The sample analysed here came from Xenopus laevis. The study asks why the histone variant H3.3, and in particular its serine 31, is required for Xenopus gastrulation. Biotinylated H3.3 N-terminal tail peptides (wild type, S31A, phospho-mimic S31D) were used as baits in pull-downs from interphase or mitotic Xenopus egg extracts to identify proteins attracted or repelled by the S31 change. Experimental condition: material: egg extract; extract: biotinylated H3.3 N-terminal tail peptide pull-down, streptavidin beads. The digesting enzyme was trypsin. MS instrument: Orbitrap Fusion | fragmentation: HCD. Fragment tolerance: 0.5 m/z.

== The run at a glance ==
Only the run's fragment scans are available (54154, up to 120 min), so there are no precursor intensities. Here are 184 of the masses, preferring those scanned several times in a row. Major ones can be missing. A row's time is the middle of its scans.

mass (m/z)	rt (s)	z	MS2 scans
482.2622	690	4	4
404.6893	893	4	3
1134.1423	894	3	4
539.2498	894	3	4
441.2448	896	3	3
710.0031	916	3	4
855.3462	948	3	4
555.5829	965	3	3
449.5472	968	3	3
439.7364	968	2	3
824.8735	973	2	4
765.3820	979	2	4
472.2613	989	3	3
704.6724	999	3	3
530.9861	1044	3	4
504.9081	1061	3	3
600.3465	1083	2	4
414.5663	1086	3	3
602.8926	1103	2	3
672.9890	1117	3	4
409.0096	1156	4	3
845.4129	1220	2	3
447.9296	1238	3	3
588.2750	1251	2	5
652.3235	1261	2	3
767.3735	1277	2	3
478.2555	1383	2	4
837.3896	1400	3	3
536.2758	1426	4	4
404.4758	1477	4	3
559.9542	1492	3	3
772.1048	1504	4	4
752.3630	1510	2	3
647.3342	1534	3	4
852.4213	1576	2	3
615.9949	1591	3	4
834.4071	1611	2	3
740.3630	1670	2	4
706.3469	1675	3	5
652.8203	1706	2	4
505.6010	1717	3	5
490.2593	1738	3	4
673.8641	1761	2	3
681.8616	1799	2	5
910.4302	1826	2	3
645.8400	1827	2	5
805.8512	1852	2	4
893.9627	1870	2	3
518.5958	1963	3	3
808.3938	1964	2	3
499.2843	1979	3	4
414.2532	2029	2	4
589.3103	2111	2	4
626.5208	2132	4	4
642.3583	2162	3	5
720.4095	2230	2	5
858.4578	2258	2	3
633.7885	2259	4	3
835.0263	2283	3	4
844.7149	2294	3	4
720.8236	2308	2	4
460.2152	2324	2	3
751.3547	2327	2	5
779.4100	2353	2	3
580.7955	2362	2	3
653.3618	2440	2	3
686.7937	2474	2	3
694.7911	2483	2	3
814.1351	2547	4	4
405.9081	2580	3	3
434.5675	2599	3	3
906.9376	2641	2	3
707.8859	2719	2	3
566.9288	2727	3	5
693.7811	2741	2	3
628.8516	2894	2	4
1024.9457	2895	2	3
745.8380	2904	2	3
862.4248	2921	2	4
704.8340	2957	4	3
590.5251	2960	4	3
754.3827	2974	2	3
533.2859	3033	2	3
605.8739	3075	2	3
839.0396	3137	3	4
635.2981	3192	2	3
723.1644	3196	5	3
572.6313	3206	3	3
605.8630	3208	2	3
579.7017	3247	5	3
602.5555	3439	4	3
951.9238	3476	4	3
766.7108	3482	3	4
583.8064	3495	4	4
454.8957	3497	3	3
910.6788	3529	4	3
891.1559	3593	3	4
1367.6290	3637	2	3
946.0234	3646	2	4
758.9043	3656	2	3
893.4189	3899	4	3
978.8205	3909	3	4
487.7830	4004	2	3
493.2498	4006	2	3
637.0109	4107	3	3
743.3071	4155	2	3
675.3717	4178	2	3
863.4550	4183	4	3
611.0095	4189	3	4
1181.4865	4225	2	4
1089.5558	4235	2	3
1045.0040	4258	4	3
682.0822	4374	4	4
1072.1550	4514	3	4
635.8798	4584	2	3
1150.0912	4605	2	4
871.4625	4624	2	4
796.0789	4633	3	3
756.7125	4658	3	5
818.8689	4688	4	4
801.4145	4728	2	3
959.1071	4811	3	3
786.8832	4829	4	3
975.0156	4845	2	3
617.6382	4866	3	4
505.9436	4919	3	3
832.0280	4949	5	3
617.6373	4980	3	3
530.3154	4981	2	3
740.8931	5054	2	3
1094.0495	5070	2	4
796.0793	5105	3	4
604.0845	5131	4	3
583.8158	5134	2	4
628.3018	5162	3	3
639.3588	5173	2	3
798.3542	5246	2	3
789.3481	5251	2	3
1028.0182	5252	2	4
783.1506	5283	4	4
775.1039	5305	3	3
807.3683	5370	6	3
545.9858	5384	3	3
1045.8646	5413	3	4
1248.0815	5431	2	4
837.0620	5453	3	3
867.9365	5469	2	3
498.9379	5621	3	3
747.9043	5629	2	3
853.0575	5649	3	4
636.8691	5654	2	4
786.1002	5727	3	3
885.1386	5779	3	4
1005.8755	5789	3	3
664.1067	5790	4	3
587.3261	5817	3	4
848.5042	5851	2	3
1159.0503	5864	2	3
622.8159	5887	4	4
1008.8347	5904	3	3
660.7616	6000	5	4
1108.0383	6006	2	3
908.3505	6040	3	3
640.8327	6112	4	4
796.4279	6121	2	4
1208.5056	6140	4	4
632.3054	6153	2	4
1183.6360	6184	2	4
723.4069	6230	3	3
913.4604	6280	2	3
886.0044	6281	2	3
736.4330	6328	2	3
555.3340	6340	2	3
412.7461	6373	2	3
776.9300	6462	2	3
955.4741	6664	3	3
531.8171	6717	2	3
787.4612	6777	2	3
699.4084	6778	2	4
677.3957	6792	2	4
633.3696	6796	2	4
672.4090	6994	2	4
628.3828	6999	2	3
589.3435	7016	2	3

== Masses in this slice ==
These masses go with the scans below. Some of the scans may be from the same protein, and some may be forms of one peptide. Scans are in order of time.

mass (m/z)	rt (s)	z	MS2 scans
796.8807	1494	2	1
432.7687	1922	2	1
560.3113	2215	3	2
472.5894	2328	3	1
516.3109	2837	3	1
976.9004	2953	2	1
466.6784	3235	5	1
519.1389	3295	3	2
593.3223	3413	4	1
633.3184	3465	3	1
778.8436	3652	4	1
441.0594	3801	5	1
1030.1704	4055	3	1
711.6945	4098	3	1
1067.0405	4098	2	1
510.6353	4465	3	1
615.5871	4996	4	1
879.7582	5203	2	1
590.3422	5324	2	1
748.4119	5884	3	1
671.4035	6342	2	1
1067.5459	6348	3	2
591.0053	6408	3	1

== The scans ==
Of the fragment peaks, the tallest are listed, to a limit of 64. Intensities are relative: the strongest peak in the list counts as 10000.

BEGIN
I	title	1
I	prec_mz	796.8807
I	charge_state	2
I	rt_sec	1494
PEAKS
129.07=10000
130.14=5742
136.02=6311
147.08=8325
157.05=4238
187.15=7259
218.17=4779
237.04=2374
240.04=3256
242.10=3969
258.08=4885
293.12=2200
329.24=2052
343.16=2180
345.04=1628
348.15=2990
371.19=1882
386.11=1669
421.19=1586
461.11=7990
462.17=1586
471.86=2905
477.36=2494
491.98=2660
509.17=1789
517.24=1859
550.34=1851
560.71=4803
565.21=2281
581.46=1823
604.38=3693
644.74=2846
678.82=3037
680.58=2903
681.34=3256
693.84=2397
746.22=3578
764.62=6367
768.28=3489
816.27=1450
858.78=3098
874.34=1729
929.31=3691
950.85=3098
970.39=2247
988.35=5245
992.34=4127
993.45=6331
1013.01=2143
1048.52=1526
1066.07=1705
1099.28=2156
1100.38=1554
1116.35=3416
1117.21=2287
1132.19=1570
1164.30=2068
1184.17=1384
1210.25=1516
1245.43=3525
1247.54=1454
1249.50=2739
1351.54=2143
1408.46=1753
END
Likeliest peptide: ALYEQNQADVNEAK
Estimated probability: 0.99
Marked peaks: y1-18 (129.07); y1 (147.08); y4 (461.11); imm. Y (136.02); y9 (988.35); y2 (218.17); a2 (157.05); y7 (746.22); y11 (1245.43); y10 (1116.35); b3 (348.15); b4 (477.36); y10+i (1117.21); y9-18 (970.39); y12 (1408.46); y8 (874.34); y4+i (462.17); b10 (1132.19)

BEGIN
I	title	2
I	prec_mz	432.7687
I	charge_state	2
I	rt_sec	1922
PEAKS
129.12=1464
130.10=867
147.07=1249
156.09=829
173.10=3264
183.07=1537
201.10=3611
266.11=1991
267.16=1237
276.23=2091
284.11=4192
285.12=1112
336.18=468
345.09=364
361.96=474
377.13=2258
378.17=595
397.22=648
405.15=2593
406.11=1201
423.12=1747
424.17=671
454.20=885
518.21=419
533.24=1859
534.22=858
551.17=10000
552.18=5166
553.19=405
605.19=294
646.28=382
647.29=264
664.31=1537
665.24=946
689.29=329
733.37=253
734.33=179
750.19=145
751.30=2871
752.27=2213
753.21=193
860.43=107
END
Likeliest peptide: ISLPGLHK
Estimated probability: 0.99
Marked peaks: y5 (551.17); y2 (284.11); b2 (201.10); a2 (173.10); y7 (751.30); y5^2 (276.23); y2-18 (266.11); y5-18 (533.24); b2-18 (183.07); y6 (664.31); y1-18 (129.12); y1 (147.07); y4 (454.20); y3 (397.22); y6-18 (646.28); y7-18 (733.37)

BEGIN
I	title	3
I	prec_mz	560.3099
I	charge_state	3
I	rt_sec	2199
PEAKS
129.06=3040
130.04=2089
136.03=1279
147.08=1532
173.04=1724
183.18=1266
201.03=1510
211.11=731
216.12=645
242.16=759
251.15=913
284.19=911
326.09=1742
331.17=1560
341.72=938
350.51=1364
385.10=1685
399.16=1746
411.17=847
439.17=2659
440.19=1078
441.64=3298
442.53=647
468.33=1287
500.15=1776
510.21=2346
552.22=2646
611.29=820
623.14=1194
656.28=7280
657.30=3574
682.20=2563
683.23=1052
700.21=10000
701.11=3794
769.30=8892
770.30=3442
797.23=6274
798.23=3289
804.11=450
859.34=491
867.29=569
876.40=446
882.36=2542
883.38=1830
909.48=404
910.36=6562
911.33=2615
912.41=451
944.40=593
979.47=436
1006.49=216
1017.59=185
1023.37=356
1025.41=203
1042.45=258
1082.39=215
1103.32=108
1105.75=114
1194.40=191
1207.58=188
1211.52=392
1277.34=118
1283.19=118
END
Likeliest peptide: AELRDDPIISTHLAK
Estimated probability: 0.99
Marked peaks: b6 (700.21); y7 (769.30); y6 (656.28); b8 (910.36); b7 (797.23); b6+i (701.11); y6+i (657.30); y7+i (770.30); y8^2 (441.64); b7+i (798.23); y1-18 (129.06); y5-17 (552.22); b8+i (911.33); b6-18 (682.20); y8 (882.36); y8+i (883.38); b7^2 (399.16); a2 (173.04); y7^2 (385.10); y3 (331.17); y1 (147.08); b2 (201.03); b6^2 (350.51); y4 (468.33); y9 (979.47); b11 (1211.52); b9 (1023.37); b9-17 (1006.49)

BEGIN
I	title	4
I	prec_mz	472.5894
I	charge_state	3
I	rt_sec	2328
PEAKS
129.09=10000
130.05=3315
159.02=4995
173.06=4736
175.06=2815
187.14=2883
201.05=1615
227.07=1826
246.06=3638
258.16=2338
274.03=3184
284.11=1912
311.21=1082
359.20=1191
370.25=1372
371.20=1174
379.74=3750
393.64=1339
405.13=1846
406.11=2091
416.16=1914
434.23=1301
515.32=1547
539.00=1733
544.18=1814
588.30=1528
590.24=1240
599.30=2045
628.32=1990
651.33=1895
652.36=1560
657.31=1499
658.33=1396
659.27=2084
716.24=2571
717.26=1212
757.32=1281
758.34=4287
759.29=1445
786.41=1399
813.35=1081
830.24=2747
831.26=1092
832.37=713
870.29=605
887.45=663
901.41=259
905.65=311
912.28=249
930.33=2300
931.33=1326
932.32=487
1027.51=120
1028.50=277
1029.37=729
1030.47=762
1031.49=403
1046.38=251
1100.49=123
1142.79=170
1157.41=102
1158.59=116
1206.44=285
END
Likeliest peptide: no reliable match

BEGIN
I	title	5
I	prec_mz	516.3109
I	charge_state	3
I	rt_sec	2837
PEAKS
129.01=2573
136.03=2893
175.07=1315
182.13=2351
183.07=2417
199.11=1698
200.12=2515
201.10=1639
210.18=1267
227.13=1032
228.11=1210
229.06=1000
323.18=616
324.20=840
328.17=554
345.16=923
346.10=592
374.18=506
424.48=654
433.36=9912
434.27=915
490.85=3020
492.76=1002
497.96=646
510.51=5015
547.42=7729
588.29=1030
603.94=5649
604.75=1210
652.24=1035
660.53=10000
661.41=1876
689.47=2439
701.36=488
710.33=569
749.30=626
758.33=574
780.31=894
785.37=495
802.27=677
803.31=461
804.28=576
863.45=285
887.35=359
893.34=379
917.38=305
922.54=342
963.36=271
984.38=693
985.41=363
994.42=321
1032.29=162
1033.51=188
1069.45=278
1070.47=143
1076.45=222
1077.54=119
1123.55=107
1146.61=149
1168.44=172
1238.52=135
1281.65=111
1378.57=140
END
Likeliest peptide: QVLIIDGRGHLLGR
Estimated probability: 0.99
Marked peaks: y12^2 (660.53); y8^2 (433.36); y10^2 (547.42); y11^2 (603.94); p-18^3 (510.51); y9^2 (490.85); a2 (200.12); y1 (175.07); b2-18 (210.18); b2 (228.11); y6 (652.24); y3 (345.16); b3-17 (324.20); b3-18 (323.18); y13^2 (710.33); y3-17 (328.17)

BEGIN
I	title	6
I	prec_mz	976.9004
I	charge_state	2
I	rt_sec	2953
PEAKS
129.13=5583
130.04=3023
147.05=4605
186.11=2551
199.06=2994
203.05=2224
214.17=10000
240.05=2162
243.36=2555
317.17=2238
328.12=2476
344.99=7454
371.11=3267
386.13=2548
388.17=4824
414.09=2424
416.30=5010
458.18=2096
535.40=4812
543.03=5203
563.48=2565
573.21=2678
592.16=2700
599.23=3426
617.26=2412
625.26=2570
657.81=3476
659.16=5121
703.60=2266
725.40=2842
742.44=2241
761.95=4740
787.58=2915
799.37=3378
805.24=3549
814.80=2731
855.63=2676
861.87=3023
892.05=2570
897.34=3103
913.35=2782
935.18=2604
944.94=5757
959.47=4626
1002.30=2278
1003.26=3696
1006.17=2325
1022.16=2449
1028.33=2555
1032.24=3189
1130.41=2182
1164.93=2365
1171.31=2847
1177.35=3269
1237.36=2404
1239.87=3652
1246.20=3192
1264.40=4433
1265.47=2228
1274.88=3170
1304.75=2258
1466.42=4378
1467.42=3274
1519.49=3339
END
Likeliest peptide: VNMAASDSGVESFDEGNSH
Estimated probability: 0.99
Marked peaks: b2 (214.17); b3 (344.99); y5 (543.03); b4 (416.30); y12 (1264.40); y14 (1466.42); y7 (805.24); y14+i (1467.42); y11 (1177.35); y8 (892.05); a2 (186.11); b3-17 (328.12); y4 (414.09); a3 (317.17); y12+i (1265.47); b12-18 (1130.41)

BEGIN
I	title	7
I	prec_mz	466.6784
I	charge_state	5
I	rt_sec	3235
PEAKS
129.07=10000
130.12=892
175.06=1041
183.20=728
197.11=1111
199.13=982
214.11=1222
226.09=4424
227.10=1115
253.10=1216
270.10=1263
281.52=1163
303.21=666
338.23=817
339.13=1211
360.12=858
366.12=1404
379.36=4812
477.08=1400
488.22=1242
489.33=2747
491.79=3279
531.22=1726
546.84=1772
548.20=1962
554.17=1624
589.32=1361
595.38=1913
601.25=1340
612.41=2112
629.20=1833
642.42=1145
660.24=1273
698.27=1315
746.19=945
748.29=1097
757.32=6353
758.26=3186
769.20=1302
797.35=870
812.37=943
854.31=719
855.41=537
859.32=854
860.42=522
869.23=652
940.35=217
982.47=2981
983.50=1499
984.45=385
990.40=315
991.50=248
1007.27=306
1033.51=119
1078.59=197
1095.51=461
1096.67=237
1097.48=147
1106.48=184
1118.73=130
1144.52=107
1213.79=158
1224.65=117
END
Likeliest peptide: VQIDHISSLIKLPKPEVERK
Estimated probability: 0.99
Marked peaks: y1-18 (129.07); y6 (757.32); y6^2 (379.36); y8^2 (491.79); y6+i (758.26); y8 (982.47); y10^2 (612.41); y9^2 (548.20); y4 (531.22); b10^2 (554.17); y8+i (983.50); y13^2 (769.20); y5 (660.24); y14^2 (812.37); y2 (303.21); y15^2 (869.23); y9 (1095.51); y9+i (1096.67); b17-18^2 (940.35); b10 (1106.48)

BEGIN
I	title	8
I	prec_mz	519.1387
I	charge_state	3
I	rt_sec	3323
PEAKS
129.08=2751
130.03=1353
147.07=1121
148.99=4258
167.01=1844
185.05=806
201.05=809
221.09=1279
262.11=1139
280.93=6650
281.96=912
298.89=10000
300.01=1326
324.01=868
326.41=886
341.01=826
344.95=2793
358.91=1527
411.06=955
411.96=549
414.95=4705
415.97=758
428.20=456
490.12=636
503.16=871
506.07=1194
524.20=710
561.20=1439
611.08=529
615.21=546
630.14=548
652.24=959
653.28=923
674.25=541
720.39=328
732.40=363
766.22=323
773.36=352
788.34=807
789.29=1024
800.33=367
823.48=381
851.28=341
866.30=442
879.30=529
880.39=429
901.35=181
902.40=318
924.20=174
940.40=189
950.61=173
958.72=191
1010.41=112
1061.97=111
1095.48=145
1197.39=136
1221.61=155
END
Likeliest peptide: no peptide assigned

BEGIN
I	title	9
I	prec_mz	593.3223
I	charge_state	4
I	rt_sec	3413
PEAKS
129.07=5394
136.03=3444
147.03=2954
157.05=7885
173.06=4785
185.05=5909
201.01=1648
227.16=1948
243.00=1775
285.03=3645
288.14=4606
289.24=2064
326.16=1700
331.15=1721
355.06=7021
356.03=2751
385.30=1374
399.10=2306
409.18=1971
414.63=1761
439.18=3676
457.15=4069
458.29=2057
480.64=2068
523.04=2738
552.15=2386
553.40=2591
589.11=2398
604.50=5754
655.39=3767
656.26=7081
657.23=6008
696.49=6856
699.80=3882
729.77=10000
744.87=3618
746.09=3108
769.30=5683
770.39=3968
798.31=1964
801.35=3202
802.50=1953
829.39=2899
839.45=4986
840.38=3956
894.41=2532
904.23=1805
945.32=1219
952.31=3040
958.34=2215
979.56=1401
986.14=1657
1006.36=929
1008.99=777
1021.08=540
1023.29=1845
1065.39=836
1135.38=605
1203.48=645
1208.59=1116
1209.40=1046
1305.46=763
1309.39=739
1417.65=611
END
Relative to scan 3, the neutral mass is about 691.35 Da heavier. Recurring here: that scan's y1, y3, y6, y7, y7^2 and y9. Shifted by that mass, divided by the ion's charge: scan 3's b6^2 to 696.49 (b12^2 here), b7^2 to 744.87 (b13^2 here).
Likeliest peptide: ALTDYKAELRDDPIISTHLAK
Estimated probability: 0.99
Marked peaks: a2 (157.05); y6 (656.26); b12^2 (696.49); b2 (185.05); y7 (769.30); y1-18 (129.07); y5^2 (285.03); b13^2 (744.87); imm. Y (136.03); b14^2 (801.35); b17^2 (952.31); y1 (147.03); p-18^4 (589.11); y5-17 (552.15); y16^2 (904.23); y3 (331.15); y2-17 or b4^2 (201.01); y9 (979.56); y7^2 (385.30)

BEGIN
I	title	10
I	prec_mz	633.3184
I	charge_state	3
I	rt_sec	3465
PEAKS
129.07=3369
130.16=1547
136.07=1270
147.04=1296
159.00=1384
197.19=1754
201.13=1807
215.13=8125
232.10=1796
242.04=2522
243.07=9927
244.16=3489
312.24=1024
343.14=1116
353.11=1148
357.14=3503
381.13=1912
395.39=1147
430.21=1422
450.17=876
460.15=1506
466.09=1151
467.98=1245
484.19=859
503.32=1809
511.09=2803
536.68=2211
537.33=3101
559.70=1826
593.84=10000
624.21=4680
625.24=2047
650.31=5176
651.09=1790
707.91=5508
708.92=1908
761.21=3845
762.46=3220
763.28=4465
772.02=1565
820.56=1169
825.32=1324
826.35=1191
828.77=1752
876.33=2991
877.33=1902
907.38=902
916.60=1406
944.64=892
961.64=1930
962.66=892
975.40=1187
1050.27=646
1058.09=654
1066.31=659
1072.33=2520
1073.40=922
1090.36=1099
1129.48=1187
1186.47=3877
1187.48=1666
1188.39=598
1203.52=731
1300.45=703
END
Likeliest peptide: LELQDIGGPVDHGTAYGR
Estimated probability: 0.99
Marked peaks: y12^2 (593.84); b2 (243.07); a2 (215.13); y14^2 (707.91); y13^2 (650.31); y6 (624.21); y12 (1186.47); y7 (761.21); y8 (876.33); y10 (1072.33); y10^2 (536.68); y6+i (625.24); y7^2 (381.13); y8+i (877.33); y2 (232.10); y16^2 (828.77); y12+i (1187.48); y15^2 (772.02); b16-17^2 or b16-18^2 (825.32); imm. Y (136.07); y9 (975.40); y11 (1129.48); y4 (466.09); y10+i (1073.40); b4 (484.19)

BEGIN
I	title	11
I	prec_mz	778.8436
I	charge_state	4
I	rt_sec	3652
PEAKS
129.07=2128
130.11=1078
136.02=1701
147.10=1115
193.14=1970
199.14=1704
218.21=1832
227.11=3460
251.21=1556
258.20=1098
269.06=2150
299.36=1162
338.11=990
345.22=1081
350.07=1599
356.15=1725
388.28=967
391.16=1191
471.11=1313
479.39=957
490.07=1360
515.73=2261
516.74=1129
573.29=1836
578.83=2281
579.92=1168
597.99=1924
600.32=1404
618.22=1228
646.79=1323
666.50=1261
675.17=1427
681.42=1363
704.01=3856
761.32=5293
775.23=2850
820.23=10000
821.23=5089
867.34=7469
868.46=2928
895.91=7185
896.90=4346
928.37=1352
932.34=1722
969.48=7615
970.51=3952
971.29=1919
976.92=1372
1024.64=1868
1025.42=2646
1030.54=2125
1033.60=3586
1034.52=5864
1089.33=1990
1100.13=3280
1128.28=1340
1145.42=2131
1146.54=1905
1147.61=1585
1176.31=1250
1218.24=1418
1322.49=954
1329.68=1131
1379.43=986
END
Likeliest peptide: GREEFSNPEEFGPDDNFDSTDEPLRGR
Estimated probability: 0.99
Marked peaks: b7 (820.23); y17^2 (969.48); y15^2 (867.34); y16^2 (895.91); y13^2 (761.32); b7+i (821.23); y12^2 (704.01); y15^3 (578.83); y9^2 (515.73); y10 (1145.42); y9 (1030.54); y10+i (1146.54); y10^2 (573.29); y4^2 (251.21); y17^3 or y11^2 (646.79); b12 (1379.43); y3 (388.28); b11 (1322.49)

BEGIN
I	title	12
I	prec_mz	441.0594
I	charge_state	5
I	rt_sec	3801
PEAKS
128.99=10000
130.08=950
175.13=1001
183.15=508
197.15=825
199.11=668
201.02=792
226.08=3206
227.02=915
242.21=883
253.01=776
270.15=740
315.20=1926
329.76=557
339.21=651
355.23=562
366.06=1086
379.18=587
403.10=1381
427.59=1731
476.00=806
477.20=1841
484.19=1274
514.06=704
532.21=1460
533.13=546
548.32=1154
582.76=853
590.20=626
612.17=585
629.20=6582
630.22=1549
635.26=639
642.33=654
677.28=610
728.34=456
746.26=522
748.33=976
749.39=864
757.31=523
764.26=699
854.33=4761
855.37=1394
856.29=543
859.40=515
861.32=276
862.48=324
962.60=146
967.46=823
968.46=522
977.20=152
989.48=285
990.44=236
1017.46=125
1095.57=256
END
Compared with scan 7, the neutral mass is about 128.10 Da lighter. Moved by the same mass, divided by the ion's charge: that scan's y2 to 175.13 (y1 here), y4 to 403.10 (y3 here), y5 to 532.21 (y4 here), y6 to 629.20 (y5 here), y6^2 to 315.20 (y5^2 here).
Likeliest peptide: VQIDHISSLIKLPKPEVER
Estimated probability: 0.99
Marked peaks: y5 (629.20); y7 (854.33); y5^2 (315.20); y7^2 (427.59); y5+i (630.22); y4 (532.21); y7+i (855.37); y3 (403.10); y8^2 (484.19); y9^2 (548.32); y9^3 (366.06); y1 (175.13); y13^2 (748.33); y15^3 (582.76); y8 (967.46); y6^2 (379.18); y5-17 (612.17); y4+i (533.13); y6 (757.31); y8+i (968.46); y9 (1095.57)

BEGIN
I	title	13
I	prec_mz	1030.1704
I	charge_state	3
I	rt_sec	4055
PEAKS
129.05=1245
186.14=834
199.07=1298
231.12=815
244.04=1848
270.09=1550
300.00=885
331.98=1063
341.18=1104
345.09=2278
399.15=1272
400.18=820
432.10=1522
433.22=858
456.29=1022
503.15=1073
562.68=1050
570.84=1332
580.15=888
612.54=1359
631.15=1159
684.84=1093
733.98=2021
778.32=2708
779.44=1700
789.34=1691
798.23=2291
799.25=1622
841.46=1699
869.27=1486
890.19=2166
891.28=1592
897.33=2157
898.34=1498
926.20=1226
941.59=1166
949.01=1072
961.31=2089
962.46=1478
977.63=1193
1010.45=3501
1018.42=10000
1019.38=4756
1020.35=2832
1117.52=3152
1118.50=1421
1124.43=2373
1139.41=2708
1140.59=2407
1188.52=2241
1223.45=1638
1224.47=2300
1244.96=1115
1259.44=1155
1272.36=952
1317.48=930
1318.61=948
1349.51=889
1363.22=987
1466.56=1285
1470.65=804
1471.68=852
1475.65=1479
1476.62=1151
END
Likeliest peptide: VSMASHNAVLNVNEFGTEAVGATSAQASPTK
Estimated probability: 0.99
Marked peaks: y11 (1018.42); y11+i (1019.38); b10 (1010.45); y12 (1117.52); b11 (1124.43); b8 (798.23); y3 (345.09); y13 (1188.52); b9 (897.33); y10 (961.31); b14^2 (733.98); y8 (789.34); b12 (1223.45); y4 (432.10); b9+i (898.34); y16 (1475.65); y10+i (962.46); y12+i (1118.50); b14 (1466.56); y1-18 (129.05); y6 (631.15); y16+i (1476.62); y5 (503.15); b11^2 (562.68); y14+i (1318.61); y14 (1317.48); b3-18 (300.00); b30^2 (1471.68)

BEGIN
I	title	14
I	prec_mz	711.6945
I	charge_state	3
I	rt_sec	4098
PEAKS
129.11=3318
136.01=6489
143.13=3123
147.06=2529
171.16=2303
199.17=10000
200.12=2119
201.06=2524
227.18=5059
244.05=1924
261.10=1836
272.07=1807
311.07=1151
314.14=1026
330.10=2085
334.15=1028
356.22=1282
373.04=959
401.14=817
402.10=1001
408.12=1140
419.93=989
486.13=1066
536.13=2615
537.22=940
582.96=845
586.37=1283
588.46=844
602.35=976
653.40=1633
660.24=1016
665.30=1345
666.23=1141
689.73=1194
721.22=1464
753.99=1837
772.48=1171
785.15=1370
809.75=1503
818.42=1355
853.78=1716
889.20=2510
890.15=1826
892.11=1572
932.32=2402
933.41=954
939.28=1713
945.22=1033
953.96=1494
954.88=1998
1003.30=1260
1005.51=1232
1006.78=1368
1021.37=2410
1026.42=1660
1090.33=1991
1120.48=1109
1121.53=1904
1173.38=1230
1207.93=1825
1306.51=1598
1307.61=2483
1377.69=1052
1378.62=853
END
Likeliest peptide: LLEAAEEAGEVENIEKFNK
Estimated probability: 0.99
Marked peaks: a2 (199.17); b2 (227.18); y1-18 (129.11); y4 (536.13); y1 (147.06); y8 (1021.37); y2-17 (244.05); y13^2 (753.99); y2 (261.10); y15^2 (853.78); y11 (1306.51); y17^2 (953.96); y14^2 (818.42); y5 (665.30); b3 (356.22); y12^2 (689.73); y3 (408.12); y9 (1120.48); y12 (1377.69); y4+i (537.22); y12+i (1378.62)

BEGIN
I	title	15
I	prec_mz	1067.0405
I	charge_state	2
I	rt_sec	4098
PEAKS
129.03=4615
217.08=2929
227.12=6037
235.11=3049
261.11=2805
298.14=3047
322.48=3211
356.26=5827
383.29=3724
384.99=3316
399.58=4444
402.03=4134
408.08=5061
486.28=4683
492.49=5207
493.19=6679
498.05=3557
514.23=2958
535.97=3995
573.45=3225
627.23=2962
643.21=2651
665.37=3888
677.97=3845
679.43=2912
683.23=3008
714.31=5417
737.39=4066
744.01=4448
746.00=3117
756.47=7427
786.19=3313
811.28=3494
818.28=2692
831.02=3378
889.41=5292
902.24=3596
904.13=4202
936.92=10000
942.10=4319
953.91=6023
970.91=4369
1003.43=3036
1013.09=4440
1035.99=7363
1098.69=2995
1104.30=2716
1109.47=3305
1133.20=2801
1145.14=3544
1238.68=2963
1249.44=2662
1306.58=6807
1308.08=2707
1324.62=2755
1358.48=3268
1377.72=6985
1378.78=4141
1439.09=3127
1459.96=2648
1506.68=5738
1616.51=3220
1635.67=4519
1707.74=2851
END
The same neutral mass as scan 14, at another charge and at about the same time. Recurring here: that scan's b3, y2, y3, y5, y11, y12, y14^2 and y17^2.
Likeliest peptide: LLEAAEEAGEVENIEKFNK
Estimated probability: 0.99
Marked peaks: b7 (756.47); y12 (1377.72); y11 (1306.58); b2 (227.12); y17^2 (953.91); b3 (356.26); y13 (1506.68); y16^2 (889.41); y3 (408.08); y1-18 (129.03); y14 (1635.67); y12+i (1378.78); y5 (665.37); b5 (498.05); b6 (627.23); b16-18 (1707.74); y2 (261.11); y14^2 (818.28); y10 (1249.44)

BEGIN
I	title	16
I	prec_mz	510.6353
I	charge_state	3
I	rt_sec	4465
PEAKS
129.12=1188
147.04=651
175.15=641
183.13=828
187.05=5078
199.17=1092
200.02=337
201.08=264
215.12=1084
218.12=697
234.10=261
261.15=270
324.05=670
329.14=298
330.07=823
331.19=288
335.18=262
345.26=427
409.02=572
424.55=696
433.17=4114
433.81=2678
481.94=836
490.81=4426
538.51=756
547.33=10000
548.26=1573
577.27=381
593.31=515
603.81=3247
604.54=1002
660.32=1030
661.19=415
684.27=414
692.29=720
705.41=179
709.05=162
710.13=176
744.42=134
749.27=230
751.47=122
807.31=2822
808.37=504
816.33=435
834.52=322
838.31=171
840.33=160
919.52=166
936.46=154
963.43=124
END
Relative to scan 5, the neutral mass is about 17.03 Da lighter. Recurring here: scan 5's y1, y3, y8^2, y9^2, y10^2, y11^2 and y12^2.
Likeliest peptide: [-17.0265]-QVLIIDGRGHLLGR
Estimated probability: 0.99
Marked peaks: y10^2 (547.33); y9^2 (490.81); y8^2 (433.17); y11^2 (603.81); y2-17 (215.12); y12^2 (660.32); y9-18^2 (481.94); a2 (183.13); b3 (324.05); y1 (175.15); b11^2 (593.31); y3 (345.26); y5-18 (577.27)

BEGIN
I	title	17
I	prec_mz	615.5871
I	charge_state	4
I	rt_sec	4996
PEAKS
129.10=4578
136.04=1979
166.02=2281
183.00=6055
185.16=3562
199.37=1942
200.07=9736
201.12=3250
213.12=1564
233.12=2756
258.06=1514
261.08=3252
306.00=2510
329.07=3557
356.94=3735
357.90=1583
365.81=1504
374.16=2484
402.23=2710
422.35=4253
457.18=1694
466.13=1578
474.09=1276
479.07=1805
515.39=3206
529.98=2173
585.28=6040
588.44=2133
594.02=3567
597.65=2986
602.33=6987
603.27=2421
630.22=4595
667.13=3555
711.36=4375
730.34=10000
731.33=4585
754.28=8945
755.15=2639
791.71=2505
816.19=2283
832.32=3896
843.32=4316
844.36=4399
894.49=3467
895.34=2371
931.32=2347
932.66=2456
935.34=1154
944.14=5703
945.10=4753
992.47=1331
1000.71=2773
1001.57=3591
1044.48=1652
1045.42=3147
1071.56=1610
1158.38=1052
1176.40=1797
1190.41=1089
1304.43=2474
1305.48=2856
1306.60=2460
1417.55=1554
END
Likeliest peptide: AQEMLVSDRSASIDILQSIVKR
Estimated probability: 0.99
Marked peaks: y6 (730.34); b2 (200.07); y20^3 (754.28); y5 (602.33); b2-17 (183.00); y17^2 (944.14); y6+i (731.33); y19^3 (711.36); y7 (843.32); y7^2 (422.35); b3 (329.07); y16^2 (894.49); y4 (515.39); y18^2 (1000.71); y3 (402.23); y5+i (603.27); y9 (1071.56); y4^2 (258.06); y6^2 (365.81)

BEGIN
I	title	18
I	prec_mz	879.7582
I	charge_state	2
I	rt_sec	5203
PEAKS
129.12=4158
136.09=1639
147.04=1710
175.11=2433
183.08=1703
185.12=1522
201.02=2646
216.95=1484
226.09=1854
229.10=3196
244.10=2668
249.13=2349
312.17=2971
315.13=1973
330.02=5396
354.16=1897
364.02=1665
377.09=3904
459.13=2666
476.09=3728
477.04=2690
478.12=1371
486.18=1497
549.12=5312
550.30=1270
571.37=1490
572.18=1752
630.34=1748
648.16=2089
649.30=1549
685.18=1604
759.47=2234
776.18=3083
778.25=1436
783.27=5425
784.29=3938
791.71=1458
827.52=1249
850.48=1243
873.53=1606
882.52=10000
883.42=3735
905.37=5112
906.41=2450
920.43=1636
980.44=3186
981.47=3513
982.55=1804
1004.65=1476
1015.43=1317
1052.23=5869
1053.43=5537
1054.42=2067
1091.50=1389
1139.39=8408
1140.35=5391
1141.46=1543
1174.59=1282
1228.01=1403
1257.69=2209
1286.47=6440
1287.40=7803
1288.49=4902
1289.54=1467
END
Likeliest peptide: none found

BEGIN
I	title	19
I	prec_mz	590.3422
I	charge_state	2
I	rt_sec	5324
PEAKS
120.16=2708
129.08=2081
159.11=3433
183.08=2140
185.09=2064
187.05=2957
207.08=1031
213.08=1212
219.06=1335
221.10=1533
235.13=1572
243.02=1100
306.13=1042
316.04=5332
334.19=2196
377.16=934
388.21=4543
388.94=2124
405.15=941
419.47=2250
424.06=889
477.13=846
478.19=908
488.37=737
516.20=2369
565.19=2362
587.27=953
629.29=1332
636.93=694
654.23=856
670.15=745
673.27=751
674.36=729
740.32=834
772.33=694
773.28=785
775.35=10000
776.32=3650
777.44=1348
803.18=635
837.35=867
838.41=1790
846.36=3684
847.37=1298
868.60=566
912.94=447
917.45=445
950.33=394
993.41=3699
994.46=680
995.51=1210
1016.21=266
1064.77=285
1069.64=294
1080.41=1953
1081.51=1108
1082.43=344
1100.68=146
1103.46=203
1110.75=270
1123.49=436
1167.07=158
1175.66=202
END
Likeliest peptide: VSFAPISFAIK
Estimated probability: 0.99
Marked peaks: y7 (775.35); b3-18 (316.04); y7^2 (388.21); y9 (993.41); y8 (846.36); y7+i (776.32); a2 (159.11); b2 (187.05); y5 (565.19); b3 (334.19); y10 (1080.41); y8+i (847.37); y10+i (1081.51); y2-17 (243.02); a3 (306.13); a6 (587.27); b4 (405.15); a4 (377.16); y4 (478.19); y9+i (994.46)

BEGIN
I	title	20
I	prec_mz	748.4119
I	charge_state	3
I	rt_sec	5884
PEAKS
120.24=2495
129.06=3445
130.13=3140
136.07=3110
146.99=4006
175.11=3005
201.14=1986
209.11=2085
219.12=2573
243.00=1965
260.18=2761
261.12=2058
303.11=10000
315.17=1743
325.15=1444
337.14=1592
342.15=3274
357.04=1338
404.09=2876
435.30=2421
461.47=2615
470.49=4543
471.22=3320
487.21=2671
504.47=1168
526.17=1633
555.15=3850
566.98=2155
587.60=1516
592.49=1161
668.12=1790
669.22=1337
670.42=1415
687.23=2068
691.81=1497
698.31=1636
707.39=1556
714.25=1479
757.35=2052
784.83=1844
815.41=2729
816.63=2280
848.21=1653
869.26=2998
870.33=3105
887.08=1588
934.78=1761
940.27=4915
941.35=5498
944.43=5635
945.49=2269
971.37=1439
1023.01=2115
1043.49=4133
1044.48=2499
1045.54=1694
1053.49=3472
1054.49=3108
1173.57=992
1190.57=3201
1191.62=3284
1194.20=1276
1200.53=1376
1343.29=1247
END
Likeliest peptide: AHQFTIGNALFVEQTVNILK
Estimated probability: 0.99
Marked peaks: y8 (944.43); b9 (940.27); b9^2 (470.49); y9 (1043.49); y1 (146.99); b10 (1053.49); y1-18 (129.06); y10 (1190.57); b8 (869.26); y2 (260.18); y7 (815.41); y4 (487.21); y9+i (1044.48); b8^2 (435.30); y8+i (945.49); b2 (209.11); y6 (687.23); b4^2 or y2-17 (243.00); b6 (698.31); b3 (337.14); b11 (1200.53); y10-17 (1173.57)

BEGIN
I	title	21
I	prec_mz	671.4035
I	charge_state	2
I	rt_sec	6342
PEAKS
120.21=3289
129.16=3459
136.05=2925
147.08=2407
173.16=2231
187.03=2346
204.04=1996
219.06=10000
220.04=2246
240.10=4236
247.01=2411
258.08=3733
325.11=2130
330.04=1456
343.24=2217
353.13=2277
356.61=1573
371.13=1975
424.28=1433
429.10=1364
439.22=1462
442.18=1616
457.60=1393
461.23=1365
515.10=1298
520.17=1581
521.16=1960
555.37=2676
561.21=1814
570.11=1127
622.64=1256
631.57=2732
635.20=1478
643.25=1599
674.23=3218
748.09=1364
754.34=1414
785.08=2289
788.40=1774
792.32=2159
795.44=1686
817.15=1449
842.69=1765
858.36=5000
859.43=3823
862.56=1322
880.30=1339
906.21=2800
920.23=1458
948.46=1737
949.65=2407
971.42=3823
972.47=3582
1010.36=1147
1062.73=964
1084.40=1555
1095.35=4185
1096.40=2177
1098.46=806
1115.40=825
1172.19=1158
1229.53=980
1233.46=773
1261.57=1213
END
Likeliest peptide: LGSLIALLVEEGK
Estimated probability: 0.99
Marked peaks: y8 (858.36); b3-18 (240.10); y9 (971.42); b3 (258.08); y1-18 (129.16); y6 (674.23); b6 (555.37); y1 (147.08); y2-17 (187.03); b4-18 (353.13); a4 (343.24); y2 (204.04); b4 (371.13); y5 (561.21); y10 (1084.40); b9-18 (862.56)

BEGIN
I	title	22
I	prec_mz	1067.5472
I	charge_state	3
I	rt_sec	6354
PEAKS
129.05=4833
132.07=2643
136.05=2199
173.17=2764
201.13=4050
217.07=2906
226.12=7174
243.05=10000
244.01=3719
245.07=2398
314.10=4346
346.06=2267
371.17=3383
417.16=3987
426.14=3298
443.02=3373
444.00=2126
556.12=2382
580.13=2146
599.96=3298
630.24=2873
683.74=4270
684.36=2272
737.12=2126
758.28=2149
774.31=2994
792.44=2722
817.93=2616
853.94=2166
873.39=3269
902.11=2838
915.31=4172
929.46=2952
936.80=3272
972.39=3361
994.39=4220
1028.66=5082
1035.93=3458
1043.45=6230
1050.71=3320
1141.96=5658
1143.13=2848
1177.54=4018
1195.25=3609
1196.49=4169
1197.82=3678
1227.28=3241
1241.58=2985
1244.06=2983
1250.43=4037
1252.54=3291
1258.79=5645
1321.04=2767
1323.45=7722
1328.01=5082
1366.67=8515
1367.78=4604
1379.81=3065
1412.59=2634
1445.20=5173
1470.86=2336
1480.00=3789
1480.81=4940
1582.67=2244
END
Likeliest peptide: NQAEIEQEMAALQYTNPQLLEQLKIER
Estimated probability: 0.99
Marked peaks: b2 (243.05); y11 (1366.67); y22^2 (1323.45); y21^2 (1258.79); y8 (1028.66); y12 (1480.81); y11+i (1367.78); b3 (314.10); y7 (915.31); y3 (417.16); y25^2 (1480.00); b4 (443.02); y15^2 (936.80); y14^2 (873.39); y23^2 (1379.81); b5 (556.12); y25-18^2 (1470.86); y11^2 (684.36); imm. Y (136.05)

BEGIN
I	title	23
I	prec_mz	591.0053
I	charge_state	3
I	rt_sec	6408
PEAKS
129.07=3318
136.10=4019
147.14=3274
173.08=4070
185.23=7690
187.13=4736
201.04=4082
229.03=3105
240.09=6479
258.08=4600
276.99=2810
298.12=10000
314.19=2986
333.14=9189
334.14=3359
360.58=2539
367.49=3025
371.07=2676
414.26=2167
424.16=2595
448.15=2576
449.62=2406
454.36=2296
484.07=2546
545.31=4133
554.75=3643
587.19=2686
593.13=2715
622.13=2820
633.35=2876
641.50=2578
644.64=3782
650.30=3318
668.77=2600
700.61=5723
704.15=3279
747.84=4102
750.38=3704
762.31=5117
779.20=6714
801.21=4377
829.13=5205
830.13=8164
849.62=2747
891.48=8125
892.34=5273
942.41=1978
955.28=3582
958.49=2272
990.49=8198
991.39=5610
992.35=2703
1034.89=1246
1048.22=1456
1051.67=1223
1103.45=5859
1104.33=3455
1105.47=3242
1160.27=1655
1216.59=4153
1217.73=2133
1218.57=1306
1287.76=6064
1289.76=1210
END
Against scan 21, the neutral mass is about 429.20 Da heavier. Shared peaks include that scan's b3, b4 and y1. Shifted by that mass: scan 21's y2 to 633.35 (y5 here), y5 to 990.49 (y8 here), y6 to 1103.45 (y9 here), y8 to 1287.76 (y11 here).
Likeliest peptide: LGSLIALLVEEGKDWK
Estimated probability: 0.99
Marked peaks: y2 (333.14); y8 (990.49); y7 (891.48); b3-18 (240.09); y11 (1287.76); y9 (1103.45); y8+i (991.39); y7+i (892.34); y6 (762.31); b3 (258.08); y14^2 (801.21); y10 (1216.59); y11^2 (644.64); y9+i (1104.33); y1-18 (129.07); y1 (147.14); y5 (633.35); b4 (371.07); y3 (448.15); y10+i (1217.73)

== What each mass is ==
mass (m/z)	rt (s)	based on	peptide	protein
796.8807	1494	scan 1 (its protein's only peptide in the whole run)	ALYEQNQADVNEAK	gins1 (rests on one peptide)
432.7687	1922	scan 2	ISLPGLHK	a variant or close relative of Large ribosomal subunit protein uL13 (A0A974BY93)
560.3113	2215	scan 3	AELRDDPIISTHLAK	psmd11.L
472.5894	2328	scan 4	no label	-
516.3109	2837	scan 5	QVLIIDGRGHLLGR	Large ribosomal subunit protein uL13 (A0A974BY93)
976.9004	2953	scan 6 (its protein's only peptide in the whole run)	VNMAASDSGVESFDEGNSH	eps8.S (rests on one peptide)
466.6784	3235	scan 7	VQIDHISSLIKLPKPEVERK	psmd11.L
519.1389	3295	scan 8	no label	-
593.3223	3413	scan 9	ALTDYKAELRDDPIISTHLAK	psmd11.L
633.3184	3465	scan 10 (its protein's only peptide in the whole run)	LELQDIGGPVDHGTAYGR	glod4.L (rests on one peptide)
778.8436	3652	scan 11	GREEFSNPEEFGPDDNFDSTDEPLRGR	wdr33.L
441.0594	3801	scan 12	VQIDHISSLIKLPKPEVER	psmd11.L
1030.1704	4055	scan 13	VSMASHNAVLNVNEFGTEAVGATSAQASPTK	serpina6
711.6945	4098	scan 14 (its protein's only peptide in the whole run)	LLEAAEEAGEVENIEKFNK	fen1-b (rests on one peptide)
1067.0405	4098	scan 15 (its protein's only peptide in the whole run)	LLEAAEEAGEVENIEKFNK	fen1-b (rests on one peptide)
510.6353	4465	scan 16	[-17.0265]-QVLIIDGRGHLLGR	Large ribosomal subunit protein uL13 (A0A974BY93)
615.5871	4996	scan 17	AQEMLVSDRSASIDILQSIVKR	psmd11.L
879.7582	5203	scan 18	no label	-
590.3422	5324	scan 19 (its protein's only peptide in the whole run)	VSFAPISFAIK	sfswap.S (rests on one peptide)
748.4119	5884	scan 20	AHQFTIGNALFVEQTVNILK	serpina6
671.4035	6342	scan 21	LGSLIALLVEEGK	Dihydrolipoamide acetyltransferase component of pyruvate dehydrogenase complex (A0A974HL21)
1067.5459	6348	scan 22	NQAEIEQEMAALQYTNPQLLEQLKIER	wdr33.L
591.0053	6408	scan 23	LGSLIALLVEEGKDWK	Dihydrolipoamide acetyltransferase component of pyruvate dehydrogenase complex (A0A974HL21)

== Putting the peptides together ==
- Scans 2, 5 and 16: 2 peptides of Large ribosomal subunit protein uL13 (XELAEV_18044306mg, A0A974BY93) or of its close relatives.
- Scans 3, 7, 9, 12 and 17: 5 peptides of PCI domain-containing protein (psmd11.L, A0A974BWF1). These scans cover residues 12-33, 305-325 and 345-364 of its 422 residues.
- Scans 11 and 22: 2 peptides of pre-mRNA 3' end processing protein WDR33 (wdr33.L, A0A1L8GAN7). These scans cover residues 537-563 and 1401-1427 of its 1609 residues.
- Scans 13 and 20: 2 peptides of Serine protease inhibitor A6 (serpina6, Q00387). These scans cover residues 154-173 and 370-400 of its 436 residues.
- Scans 21 and 23: 2 peptides of Dihydrolipoamide acetyltransferase component of pyruvate dehydrogenase complex (XELAEV_18024502mg, A0A974HL21). These scans cover residues 111-126 of its 484 residues.